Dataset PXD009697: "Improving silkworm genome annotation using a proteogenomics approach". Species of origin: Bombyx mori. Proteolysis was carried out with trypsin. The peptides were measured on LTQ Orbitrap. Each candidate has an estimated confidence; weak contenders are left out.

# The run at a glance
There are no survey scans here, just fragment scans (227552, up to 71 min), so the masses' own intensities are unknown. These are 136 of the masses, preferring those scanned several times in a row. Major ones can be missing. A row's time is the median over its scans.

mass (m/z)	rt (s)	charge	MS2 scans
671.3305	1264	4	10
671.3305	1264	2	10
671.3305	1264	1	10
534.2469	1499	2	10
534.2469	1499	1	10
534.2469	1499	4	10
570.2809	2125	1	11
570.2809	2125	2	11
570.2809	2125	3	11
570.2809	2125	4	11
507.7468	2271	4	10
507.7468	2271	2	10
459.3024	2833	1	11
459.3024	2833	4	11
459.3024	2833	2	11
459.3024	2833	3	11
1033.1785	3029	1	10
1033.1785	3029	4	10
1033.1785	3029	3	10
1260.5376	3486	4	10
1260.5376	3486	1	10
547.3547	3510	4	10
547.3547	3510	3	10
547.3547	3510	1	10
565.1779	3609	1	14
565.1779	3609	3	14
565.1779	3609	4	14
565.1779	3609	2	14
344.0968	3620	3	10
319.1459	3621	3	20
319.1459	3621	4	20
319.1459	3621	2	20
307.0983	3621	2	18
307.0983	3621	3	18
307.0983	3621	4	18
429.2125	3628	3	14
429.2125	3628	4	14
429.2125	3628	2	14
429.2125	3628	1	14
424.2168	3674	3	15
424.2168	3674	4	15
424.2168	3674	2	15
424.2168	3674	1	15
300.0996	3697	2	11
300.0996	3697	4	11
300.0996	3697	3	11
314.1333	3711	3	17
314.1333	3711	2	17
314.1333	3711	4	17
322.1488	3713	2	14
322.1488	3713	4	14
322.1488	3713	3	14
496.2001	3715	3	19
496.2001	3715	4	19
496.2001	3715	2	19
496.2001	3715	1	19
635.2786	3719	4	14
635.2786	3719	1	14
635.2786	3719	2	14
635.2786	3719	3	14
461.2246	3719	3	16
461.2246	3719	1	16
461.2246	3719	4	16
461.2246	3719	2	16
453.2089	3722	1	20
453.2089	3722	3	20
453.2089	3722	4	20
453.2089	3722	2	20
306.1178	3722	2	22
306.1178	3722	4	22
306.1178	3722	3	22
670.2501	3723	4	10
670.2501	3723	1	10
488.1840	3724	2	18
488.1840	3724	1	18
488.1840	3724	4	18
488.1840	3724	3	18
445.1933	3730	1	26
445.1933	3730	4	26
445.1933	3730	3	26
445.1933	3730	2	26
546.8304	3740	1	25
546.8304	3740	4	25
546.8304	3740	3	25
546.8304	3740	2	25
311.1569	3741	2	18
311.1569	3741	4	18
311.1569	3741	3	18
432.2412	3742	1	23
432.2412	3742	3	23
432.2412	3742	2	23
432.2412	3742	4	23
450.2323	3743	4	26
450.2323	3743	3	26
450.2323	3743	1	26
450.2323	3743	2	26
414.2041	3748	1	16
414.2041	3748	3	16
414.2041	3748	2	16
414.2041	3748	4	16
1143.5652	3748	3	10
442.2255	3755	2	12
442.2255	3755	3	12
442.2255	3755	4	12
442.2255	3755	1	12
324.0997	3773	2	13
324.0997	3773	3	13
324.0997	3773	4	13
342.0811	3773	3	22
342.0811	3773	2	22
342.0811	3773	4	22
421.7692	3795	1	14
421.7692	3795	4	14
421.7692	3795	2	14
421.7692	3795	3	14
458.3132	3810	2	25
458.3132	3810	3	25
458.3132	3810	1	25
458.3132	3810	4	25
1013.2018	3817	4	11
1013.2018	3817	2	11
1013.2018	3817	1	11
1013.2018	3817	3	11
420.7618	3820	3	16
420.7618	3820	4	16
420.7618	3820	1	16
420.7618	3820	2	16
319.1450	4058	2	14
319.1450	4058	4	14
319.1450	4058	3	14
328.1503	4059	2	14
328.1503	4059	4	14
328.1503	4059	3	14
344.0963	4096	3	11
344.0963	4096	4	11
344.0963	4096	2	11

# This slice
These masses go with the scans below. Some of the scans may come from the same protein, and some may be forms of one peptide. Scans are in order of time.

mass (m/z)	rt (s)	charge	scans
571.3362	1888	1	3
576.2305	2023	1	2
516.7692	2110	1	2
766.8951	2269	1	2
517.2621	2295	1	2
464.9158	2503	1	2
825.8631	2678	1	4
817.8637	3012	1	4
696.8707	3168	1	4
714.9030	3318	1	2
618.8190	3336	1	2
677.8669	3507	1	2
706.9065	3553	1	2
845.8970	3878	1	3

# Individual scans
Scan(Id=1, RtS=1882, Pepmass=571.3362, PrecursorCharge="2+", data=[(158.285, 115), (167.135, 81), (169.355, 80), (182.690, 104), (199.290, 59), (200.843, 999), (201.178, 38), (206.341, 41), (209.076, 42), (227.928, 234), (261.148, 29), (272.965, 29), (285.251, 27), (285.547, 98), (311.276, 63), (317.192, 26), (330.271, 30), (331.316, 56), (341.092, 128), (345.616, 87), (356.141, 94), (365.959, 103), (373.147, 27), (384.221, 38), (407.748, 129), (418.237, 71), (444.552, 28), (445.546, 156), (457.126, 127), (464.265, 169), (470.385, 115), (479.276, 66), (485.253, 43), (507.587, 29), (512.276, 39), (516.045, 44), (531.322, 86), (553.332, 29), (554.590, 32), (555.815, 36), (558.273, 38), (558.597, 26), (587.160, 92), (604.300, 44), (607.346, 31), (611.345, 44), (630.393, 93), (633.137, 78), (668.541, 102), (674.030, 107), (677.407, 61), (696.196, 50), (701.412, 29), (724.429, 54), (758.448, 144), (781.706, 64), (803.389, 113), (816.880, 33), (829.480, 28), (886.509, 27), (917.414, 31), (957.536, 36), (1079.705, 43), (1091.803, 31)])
Peak labels: y_8 (758.448), y_6 (630.393), y_5 (531.322), y_4 (418.237), y_11^2+ (479.276), b_9 (724.429), b_8 (611.345), b_7 (512.276), b_5 (384.221), y_11 (957.536), y_7 (701.412), y_9 (829.480), y_10 (886.509), y_3 (317.192)
Candidate: ALAGAGAVLTAAR, 0.90

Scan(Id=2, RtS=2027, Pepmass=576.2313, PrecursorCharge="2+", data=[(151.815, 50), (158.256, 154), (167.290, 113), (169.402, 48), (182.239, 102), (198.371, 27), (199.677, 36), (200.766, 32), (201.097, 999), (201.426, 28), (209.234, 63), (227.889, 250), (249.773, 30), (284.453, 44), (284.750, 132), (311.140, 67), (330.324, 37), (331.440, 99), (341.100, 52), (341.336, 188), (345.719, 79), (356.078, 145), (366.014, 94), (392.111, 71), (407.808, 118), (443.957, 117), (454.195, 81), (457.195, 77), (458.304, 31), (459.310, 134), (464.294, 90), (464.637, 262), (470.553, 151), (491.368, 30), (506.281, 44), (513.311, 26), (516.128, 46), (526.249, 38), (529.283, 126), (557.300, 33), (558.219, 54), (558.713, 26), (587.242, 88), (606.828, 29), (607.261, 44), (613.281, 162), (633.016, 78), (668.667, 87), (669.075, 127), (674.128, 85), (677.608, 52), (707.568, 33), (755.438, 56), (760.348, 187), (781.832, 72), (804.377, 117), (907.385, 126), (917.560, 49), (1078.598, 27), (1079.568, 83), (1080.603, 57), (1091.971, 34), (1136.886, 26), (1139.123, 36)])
Peak labels: y_6 (760.348), y_5 (613.281), y_7 (907.385), y_7^2+ (454.195), b_3 (392.111), y_4 (526.249)
Candidate: DEM(ox)FSDTYK, 0.65

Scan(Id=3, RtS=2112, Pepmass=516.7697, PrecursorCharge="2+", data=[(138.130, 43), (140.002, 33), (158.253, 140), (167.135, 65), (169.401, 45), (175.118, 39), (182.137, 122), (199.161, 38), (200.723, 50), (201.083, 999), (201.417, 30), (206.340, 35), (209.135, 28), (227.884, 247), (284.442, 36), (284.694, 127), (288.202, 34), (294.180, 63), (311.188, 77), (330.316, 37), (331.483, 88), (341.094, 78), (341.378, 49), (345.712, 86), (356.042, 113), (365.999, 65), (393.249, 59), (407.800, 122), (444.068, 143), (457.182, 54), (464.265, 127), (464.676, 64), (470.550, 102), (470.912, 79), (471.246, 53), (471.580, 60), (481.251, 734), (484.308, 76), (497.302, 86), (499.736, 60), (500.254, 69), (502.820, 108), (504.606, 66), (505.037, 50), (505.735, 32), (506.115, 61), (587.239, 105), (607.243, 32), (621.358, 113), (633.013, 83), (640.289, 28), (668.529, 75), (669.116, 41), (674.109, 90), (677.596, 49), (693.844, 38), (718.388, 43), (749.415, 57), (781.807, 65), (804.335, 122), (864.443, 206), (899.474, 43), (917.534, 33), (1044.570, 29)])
Peak labels: y_8^2+ (481.251), y_7 (864.443), y_5 (621.358), y_2 (294.180), y_3 (393.249), y_6 (749.415), b_6 (640.289)
Candidate: APDQVEVFK, 0.99

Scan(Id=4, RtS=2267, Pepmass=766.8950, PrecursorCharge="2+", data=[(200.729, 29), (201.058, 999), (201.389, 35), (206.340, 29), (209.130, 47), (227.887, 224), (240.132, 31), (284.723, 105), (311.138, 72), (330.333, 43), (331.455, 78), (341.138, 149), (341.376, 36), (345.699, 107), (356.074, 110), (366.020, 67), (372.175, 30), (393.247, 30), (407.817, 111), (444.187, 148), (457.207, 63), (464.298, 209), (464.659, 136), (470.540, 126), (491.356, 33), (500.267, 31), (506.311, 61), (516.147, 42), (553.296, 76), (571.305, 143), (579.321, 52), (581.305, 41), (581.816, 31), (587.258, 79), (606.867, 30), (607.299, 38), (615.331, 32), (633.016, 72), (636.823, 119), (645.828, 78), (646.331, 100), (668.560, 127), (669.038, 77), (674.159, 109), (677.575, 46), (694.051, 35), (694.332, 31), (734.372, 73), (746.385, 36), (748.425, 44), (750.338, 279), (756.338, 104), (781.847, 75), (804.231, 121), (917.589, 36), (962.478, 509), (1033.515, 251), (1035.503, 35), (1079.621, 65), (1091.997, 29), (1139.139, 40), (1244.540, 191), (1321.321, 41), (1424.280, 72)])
Peak labels: y_8 (962.478), y_9 (1033.515), b_5 (571.305), y_11-18^2+ (636.823), y_11^2+ 13C (646.331), y_11^2+ (645.828), b_5-18 (553.296), y_10^2+ (581.305), b_4 (500.267), y_3 (393.247), b_3 (372.175)
Candidate: LEEKAPDQ(deam)VEVFK, 0.65

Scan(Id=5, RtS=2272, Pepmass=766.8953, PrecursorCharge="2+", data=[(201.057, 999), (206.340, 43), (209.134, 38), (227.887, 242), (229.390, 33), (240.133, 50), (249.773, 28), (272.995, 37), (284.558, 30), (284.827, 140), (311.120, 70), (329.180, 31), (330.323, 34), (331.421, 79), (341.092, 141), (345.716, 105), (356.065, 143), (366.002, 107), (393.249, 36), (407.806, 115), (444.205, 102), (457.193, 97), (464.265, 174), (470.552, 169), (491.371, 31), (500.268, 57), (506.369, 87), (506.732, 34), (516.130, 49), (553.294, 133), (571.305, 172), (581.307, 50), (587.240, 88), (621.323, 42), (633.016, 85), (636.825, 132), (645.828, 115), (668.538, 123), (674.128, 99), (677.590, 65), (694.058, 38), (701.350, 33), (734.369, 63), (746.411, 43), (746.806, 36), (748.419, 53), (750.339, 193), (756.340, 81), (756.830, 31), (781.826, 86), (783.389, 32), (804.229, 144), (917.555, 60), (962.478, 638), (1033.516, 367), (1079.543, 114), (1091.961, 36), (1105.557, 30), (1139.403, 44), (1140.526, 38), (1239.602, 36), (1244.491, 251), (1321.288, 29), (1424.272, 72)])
Peak labels: y_8 (962.478), y_9 (1033.516), b_5 (571.305), b_5-18 (553.294), y_11-18^2+ (636.825), y_11^2+ (645.828), b_4 (500.268), y_10^2+ (581.307), b_10 (1140.526), b_11 (1239.602), y_3 (393.249), y_12-18^2+ (701.350), b_7 (783.389), EKA internal (329.180)
Candidate: LEEKAPDQ(deam)VEVFK, 0.95

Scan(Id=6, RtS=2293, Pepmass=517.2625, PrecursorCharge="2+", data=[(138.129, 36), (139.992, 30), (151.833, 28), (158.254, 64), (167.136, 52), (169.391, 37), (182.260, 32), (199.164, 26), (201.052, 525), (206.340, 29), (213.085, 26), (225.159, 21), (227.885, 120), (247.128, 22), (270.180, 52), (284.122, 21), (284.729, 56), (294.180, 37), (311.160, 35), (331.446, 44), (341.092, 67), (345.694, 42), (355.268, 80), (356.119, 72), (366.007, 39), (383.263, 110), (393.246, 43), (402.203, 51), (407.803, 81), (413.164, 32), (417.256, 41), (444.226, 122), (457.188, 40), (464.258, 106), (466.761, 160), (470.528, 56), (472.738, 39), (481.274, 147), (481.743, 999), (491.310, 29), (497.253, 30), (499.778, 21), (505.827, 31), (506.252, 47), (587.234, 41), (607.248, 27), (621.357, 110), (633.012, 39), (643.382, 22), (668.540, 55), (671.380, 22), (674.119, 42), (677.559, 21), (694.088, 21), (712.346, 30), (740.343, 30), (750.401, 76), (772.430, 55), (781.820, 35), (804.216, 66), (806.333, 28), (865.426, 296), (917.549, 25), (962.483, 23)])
Against scan 3, the neutral mass is about 0.99 Da heavier. Shared peaks include scan 3's y_2, y_3 and y_5. Shifted by that mass, divided by the ion's charge: that scan's y_6 to 750.401, y_7 to 865.426, y_8^2+ to 481.743.
Peak labels: y_8^2+ (481.743), y_7 (865.426), y_5 (621.357), y_6 (750.401), y_3 (393.246), y_8-18^2+ (472.738), y_2 (294.180), b_4 (413.164), b_7 (740.343), a_7 (712.346), y_8 (962.483), b_3 (284.122)
Candidate: APDQ(deam)VEVFK, 0.99

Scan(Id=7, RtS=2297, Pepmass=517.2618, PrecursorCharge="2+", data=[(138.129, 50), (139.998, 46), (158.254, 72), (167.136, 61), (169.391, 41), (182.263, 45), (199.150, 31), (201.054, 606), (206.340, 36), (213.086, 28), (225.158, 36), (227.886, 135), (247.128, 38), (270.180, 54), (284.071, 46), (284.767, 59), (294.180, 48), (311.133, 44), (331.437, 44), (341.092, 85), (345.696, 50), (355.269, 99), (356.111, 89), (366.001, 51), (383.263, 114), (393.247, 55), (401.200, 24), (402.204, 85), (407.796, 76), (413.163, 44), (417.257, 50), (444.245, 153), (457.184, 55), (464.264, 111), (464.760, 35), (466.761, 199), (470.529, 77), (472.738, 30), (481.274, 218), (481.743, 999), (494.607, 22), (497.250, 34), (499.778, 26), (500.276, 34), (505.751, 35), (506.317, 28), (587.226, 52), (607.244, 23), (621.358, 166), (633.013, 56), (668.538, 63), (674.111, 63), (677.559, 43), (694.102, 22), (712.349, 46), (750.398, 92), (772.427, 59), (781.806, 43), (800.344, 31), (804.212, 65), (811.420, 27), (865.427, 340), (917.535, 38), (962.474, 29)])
Same precursor as scan 6 and at about the same time. The peaks in common include scan 6's b_4, y_2, y_3, y_5, y_6, y_7, y_8 and y_8^2+.
Peak labels: y_8^2+ (481.743), y_7 (865.427), y_5 (621.358), y_6 (750.398), y_3 (393.247), y_2 (294.180), b_4 (413.163), y_8-18^2+ (472.738), y_8 (962.474)
Candidate: APDQ(deam)VEVFK, 0.99

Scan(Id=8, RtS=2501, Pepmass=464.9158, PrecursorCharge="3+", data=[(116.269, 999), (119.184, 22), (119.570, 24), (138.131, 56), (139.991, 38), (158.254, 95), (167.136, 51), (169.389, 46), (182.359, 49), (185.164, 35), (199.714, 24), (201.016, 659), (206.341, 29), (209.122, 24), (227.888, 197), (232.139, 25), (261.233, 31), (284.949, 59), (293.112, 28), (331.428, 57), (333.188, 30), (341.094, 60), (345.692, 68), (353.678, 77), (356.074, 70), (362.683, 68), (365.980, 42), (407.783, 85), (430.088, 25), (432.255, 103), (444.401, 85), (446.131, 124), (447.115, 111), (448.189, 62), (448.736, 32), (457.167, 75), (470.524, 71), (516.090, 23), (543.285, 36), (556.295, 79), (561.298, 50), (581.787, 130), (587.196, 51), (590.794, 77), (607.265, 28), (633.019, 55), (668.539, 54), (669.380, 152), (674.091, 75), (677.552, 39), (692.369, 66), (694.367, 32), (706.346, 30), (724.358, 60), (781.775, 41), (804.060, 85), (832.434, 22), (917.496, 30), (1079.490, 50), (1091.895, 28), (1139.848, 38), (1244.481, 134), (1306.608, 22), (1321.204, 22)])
Peak labels: b_6 (669.380), y_10-18^2+ (581.787), y_4 (432.255), b_5 (556.295), y_6-18^2+ (353.678), y_10^2+ (590.794), y_6^2+ (362.683), y_6 (724.358), y_5 (561.298), y_5-18 (543.285), a_2 (185.164), y_6-18 (706.346), y_3 (333.188), y_2 (232.139)
Candidate: LVDEVIYEVTGR, 0.99

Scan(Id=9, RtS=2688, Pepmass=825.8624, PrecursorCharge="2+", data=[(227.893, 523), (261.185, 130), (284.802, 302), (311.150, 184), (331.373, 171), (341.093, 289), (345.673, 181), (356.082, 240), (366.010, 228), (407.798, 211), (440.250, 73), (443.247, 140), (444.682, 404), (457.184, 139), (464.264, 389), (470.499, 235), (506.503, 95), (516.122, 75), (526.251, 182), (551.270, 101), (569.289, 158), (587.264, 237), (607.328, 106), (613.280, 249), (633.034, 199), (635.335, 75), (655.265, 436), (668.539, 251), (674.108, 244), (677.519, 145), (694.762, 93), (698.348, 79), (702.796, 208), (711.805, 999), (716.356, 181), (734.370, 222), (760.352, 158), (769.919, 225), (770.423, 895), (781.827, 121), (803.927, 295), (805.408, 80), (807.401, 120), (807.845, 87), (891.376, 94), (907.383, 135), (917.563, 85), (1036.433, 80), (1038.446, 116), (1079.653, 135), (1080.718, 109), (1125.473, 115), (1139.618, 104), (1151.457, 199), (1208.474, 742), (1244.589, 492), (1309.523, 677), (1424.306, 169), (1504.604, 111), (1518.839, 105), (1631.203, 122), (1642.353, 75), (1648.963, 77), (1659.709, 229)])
Peak labels: y_12^2+ (711.805), y_10 (1208.474), y_11 (1309.523), y_11^2+ (655.265), y_5 (613.280), y_12-18^2+ (702.796), y_9 (1151.457), y_4 (526.251), y_6 (760.352), b_4 (443.247), y_7 (907.383), b_9 (1038.446), b_10 (1125.473), b_13 (1504.604), b_8 (891.376), y_8 (1036.433)
Candidate: DIITGDEM(ox)FSDTYK, 0.99

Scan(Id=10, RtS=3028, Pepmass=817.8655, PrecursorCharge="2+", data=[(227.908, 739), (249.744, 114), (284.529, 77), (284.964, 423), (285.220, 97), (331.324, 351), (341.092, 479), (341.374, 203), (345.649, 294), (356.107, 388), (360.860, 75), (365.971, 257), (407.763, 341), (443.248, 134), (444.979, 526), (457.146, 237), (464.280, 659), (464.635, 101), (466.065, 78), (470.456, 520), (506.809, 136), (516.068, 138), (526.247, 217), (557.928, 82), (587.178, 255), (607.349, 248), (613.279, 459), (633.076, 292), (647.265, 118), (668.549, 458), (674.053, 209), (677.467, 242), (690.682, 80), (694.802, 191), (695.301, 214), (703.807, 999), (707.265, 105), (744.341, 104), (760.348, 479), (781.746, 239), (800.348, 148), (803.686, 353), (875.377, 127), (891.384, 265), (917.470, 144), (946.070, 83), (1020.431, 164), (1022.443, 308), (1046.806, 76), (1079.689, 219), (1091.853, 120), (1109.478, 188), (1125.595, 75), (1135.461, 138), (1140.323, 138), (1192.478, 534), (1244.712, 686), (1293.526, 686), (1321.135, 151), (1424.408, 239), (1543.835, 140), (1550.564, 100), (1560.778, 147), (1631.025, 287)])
Compared with scan 9, the neutral mass is about 15.99 Da lighter. Shared peaks include that scan's b_4, y_4, y_5 and y_6. Shifted by that mass: scan 9's b_8 to 875.377, b_9 to 1022.443, b_10 to 1109.478, y_7 to 891.384, y_8 to 1020.431.
Peak labels: y_12^2+ (703.807), y_11 (1293.526), y_10 (1192.478), y_6 (760.348), y_5 (613.279), b_9 (1022.443), y_7 (891.384), y_4 (526.247), y_12-17^2+ (695.301), y_12-18^2+ (694.802), b_10 (1109.478), y_8 (1020.431), y_9 (1135.461), b_4 (443.248), b_8 (875.377), y_11^2+ (647.265), b_7 (744.341)
Candidate: DIITGDEMFSDTYK, 0.99

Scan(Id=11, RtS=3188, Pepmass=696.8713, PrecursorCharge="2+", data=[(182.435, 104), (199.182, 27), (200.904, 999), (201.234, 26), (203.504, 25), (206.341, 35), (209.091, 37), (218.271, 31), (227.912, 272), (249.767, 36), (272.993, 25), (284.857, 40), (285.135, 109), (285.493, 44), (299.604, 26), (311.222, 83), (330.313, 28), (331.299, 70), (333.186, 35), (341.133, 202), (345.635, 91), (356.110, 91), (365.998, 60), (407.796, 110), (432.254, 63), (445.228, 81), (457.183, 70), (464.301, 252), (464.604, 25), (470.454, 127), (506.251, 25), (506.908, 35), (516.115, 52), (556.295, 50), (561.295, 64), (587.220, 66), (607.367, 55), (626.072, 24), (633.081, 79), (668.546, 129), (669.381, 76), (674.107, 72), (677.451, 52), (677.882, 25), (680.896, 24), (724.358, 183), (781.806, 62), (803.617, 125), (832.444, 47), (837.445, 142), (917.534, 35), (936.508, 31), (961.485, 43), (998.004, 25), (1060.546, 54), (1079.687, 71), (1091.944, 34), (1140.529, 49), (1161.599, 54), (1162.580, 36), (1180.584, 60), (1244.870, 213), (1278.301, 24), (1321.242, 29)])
Same neutral mass as scan 8, at another charge, but 11 min later. Recurring here: that scan's b_5, b_6, y_3, y_4, y_5 and y_6.
Peak labels: y_6 (724.358), y_7 (837.445), b_6 (669.381), y_5 (561.295), y_4 (432.254), y_10 (1180.584), b_9 (1060.546), b_10 (1161.599), b_5 (556.295), b_7 (832.444), b_8 (961.485), y_10-18 (1162.580), y_3 (333.186), y_8 (936.508)
Candidate: LVDEVIYEVTGR, 0.99

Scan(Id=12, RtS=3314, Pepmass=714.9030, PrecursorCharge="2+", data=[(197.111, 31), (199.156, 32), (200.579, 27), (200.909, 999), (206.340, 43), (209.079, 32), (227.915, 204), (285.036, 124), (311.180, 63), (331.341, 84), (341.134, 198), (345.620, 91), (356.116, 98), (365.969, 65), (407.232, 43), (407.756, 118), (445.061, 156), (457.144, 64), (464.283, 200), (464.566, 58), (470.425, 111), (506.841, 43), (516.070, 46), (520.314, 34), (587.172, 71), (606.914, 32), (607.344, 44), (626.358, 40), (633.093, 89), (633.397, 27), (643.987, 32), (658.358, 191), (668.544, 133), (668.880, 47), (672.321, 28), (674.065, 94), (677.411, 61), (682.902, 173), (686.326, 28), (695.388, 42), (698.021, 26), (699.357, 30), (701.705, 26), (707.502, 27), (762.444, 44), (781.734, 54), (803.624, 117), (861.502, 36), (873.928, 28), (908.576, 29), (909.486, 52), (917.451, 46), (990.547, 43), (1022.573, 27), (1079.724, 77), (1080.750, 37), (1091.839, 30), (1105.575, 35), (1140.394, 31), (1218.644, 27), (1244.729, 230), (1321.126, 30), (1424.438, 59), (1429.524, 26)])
Peak labels: y_11^2+ (658.358), precursor-64^2+ (682.902), b_8 (909.486), y_6 (762.444), y_8 (990.547), y_3 (407.232), y_11-64^2+ (626.358), y_7 (861.502), y_9 (1105.575), y_4 (520.314), y_10 (1218.644), y_5 (633.397), b_9 (1022.573)
Candidate: IPLDEVELLIM(ox)K, 0.90

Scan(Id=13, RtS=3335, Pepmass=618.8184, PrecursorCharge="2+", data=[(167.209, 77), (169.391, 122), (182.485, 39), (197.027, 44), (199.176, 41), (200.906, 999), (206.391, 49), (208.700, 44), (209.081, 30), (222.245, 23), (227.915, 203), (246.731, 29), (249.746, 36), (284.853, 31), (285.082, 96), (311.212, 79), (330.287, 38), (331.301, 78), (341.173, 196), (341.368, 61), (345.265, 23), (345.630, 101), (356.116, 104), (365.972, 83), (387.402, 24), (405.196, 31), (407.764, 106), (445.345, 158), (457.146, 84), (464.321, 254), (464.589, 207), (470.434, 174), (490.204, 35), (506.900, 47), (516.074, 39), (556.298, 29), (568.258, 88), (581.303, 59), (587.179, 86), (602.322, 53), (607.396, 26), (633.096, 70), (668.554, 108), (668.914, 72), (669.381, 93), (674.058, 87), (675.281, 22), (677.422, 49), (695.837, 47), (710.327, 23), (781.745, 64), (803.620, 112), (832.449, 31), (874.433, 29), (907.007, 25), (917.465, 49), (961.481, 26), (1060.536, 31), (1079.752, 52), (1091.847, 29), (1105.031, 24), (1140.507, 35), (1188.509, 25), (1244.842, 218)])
Relative to scan 8, the neutral mass is about 156.10 Da lighter. Shared peaks include scan 8's b_5 and b_6. Shifted by that mass: scan 8's y_5 to 405.196 (y_4 here), y_6 to 568.258 (y_5 here).
Peak labels: b_6 (669.381), y_5 (568.258), b_7 (832.449), y_4 (405.196), b_9 (1060.536), b_5 (556.298), b_8 (961.481)
Candidate: LVDEVIYEVTG, 0.80

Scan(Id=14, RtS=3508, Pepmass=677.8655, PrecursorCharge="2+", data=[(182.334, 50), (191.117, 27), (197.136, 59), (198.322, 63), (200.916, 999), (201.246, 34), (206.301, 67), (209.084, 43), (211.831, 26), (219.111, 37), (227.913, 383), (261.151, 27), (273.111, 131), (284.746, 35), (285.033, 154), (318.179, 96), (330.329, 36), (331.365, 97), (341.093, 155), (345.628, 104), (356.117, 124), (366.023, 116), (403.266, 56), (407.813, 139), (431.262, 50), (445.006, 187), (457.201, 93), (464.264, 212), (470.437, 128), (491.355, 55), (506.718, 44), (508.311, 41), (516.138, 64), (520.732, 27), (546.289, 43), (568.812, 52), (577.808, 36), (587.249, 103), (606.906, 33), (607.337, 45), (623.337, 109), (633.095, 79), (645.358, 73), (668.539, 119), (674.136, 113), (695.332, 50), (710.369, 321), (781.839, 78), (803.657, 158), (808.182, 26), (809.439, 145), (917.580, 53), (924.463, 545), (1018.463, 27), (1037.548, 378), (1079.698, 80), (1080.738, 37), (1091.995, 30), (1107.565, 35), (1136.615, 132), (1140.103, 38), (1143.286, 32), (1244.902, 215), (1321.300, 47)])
Peak labels: y_8 (924.463), y_9 (1037.548), y_6 (710.369), y_7 (809.439), y_10 (1136.615), y_5 (623.337), b_3 (318.179), b_6 (645.358), a_4 (403.266), y_10^2+ (568.812), b_4 (431.262), b_5 (546.289), y_4 (508.311), b_2 (219.111), b_10 (1107.565), a_2 (191.117)
Candidate: FAVIDVSDFLTK, 0.99

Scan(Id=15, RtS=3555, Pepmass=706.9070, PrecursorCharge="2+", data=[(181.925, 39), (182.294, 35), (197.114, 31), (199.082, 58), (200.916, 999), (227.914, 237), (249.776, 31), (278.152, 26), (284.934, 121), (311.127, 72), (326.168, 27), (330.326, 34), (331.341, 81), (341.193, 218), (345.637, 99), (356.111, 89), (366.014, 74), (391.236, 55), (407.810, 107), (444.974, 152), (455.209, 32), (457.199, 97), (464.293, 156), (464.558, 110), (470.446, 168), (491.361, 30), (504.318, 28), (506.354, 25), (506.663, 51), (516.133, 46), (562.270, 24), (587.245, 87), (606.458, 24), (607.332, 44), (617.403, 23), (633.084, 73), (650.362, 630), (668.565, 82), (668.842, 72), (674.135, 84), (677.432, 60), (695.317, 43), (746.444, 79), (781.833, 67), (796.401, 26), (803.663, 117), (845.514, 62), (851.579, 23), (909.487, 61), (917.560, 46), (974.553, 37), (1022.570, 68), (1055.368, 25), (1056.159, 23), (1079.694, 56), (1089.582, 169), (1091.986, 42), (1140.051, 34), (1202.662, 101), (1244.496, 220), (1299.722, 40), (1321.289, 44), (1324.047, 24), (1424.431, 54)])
Compared with scan 12, the neutral mass is about 15.99 Da lighter. Shared peaks include that scan's b_8 and b_9. Moved by the same mass: scan 12's y_3 to 391.236, y_4 to 504.318, y_5 to 617.403, y_6 to 746.444, y_7 to 845.514.
Peak labels: y_11^2+ (650.362), y_9 (1089.582), y_10 (1202.662), y_6 (746.444), b_9 (1022.570), y_7 (845.514), b_8 (909.487), y_3 (391.236), y_11 (1299.722), y_8 (974.553), PLDE internal (455.209), y_4 (504.318), PLD internal (326.168), y_2 (278.152), b_7 (796.401), y_5 (617.403)
Candidate: IPLDEVELLIMK, 0.99

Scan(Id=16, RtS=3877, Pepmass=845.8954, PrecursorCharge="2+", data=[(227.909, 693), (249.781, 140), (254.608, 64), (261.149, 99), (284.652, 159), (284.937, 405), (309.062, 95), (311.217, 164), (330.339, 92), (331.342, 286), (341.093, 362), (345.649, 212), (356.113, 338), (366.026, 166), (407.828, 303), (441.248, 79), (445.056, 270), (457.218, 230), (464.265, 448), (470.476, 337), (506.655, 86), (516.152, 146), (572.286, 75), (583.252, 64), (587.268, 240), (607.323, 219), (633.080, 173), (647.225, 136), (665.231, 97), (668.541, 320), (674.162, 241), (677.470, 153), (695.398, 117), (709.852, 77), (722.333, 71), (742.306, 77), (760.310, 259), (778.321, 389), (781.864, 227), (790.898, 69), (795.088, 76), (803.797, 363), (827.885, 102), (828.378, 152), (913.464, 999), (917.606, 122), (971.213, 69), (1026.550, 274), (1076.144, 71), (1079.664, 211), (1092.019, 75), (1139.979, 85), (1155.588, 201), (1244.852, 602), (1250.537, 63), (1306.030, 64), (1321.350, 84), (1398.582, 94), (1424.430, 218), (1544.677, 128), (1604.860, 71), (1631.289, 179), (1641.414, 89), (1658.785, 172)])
Peak labels: y_7 (913.464), b_7 (778.321), y_8 (1026.550), b_7-18 (760.310), y_9 (1155.588), b_6-18 (647.225), b_13 (1544.677), b_6 (665.231), y_3 (441.248), y_4 (572.286), b_11 (1250.537)
Candidate: DFDGTQ(deam)IPIMMFFK, 0.80

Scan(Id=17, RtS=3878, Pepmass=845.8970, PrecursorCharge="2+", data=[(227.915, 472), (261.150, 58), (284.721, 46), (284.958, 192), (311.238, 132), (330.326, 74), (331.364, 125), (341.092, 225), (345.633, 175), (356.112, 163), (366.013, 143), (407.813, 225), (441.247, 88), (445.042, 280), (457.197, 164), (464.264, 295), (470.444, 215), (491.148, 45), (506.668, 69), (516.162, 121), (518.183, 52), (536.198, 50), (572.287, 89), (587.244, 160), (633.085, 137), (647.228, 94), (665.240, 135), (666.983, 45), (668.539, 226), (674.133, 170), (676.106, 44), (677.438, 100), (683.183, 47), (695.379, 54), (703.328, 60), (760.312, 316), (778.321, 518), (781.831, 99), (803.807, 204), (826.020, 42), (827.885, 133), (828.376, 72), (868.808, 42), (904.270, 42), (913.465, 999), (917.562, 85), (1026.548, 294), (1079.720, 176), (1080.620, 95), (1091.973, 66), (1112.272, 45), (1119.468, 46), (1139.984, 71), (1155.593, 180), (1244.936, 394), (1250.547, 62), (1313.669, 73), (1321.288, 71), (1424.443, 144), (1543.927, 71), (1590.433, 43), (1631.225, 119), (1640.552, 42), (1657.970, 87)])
Peak labels: y_7 (913.465), b_7 (778.321), b_7-18 (760.312), y_8 (1026.548), y_9 (1155.593), b_6 (665.240), b_6-18 (647.228), y_4 (572.287), y_3 (441.247), y_11 (1313.669), b_11 (1250.547), y_5 (703.328), b_5-18 (518.183), b_5 (536.198)
Candidate: DFDGTQ(deam)IPIMMFFK, 0.99

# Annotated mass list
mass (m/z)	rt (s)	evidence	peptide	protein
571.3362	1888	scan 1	ALAGAGAVLTAAR	26S proteasome non-ATPase regulatory subunit 13 (Q2F5J1)
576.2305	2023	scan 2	DEM(ox)FSDTYK (uncertain)	Tctp, if the peptide is right
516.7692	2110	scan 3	APDQVEVFK	Tctp
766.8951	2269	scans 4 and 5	LEEKAPDQ(deam)VEVFK	Tctp
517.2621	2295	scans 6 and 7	APDQ(deam)VEVFK	Tctp
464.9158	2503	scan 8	LVDEVIYEVTGR	Tctp
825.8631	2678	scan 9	DIITGDEM(ox)FSDTYK	Tctp
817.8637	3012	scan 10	DIITGDEMFSDTYK	Tctp
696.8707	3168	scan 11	LVDEVIYEVTGR	Tctp
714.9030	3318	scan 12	IPLDEVELLIM(ox)K	26S proteasome non-ATPase regulatory subunit 13 (Q2F5J1)
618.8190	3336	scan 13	LVDEVIYEVTG (uncertain)	Tctp, if the peptide is right
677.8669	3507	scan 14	FAVIDVSDFLTK	26S proteasome non-ATPase regulatory subunit 13 (Q2F5J1)
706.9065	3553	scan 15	IPLDEVELLIMK	26S proteasome non-ATPase regulatory subunit 13 (Q2F5J1)
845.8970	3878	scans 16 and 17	DFDGTQ(deam)IPIMMFFK	Tctp

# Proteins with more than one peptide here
- Scans 1, 12, 14 and 15: 3 peptides of 26S proteasome non-ATPase regulatory subunit 13 (693113, Q2F5J1). These scans cover residues 6-17, 310-321 and 348-360 of its 385 residues.
- Scans 3, 5, 6, 7, 8, 9, 10, 11 and 17: 5 peptides of Translationally-controlled tumor protein homolog (Tctp, Q75VN3). These scans cover residues 6-19, 22-33, 101-113 and 151-164 of its 172 residues. Scans 2, 4, 13 and 16 may belong here too.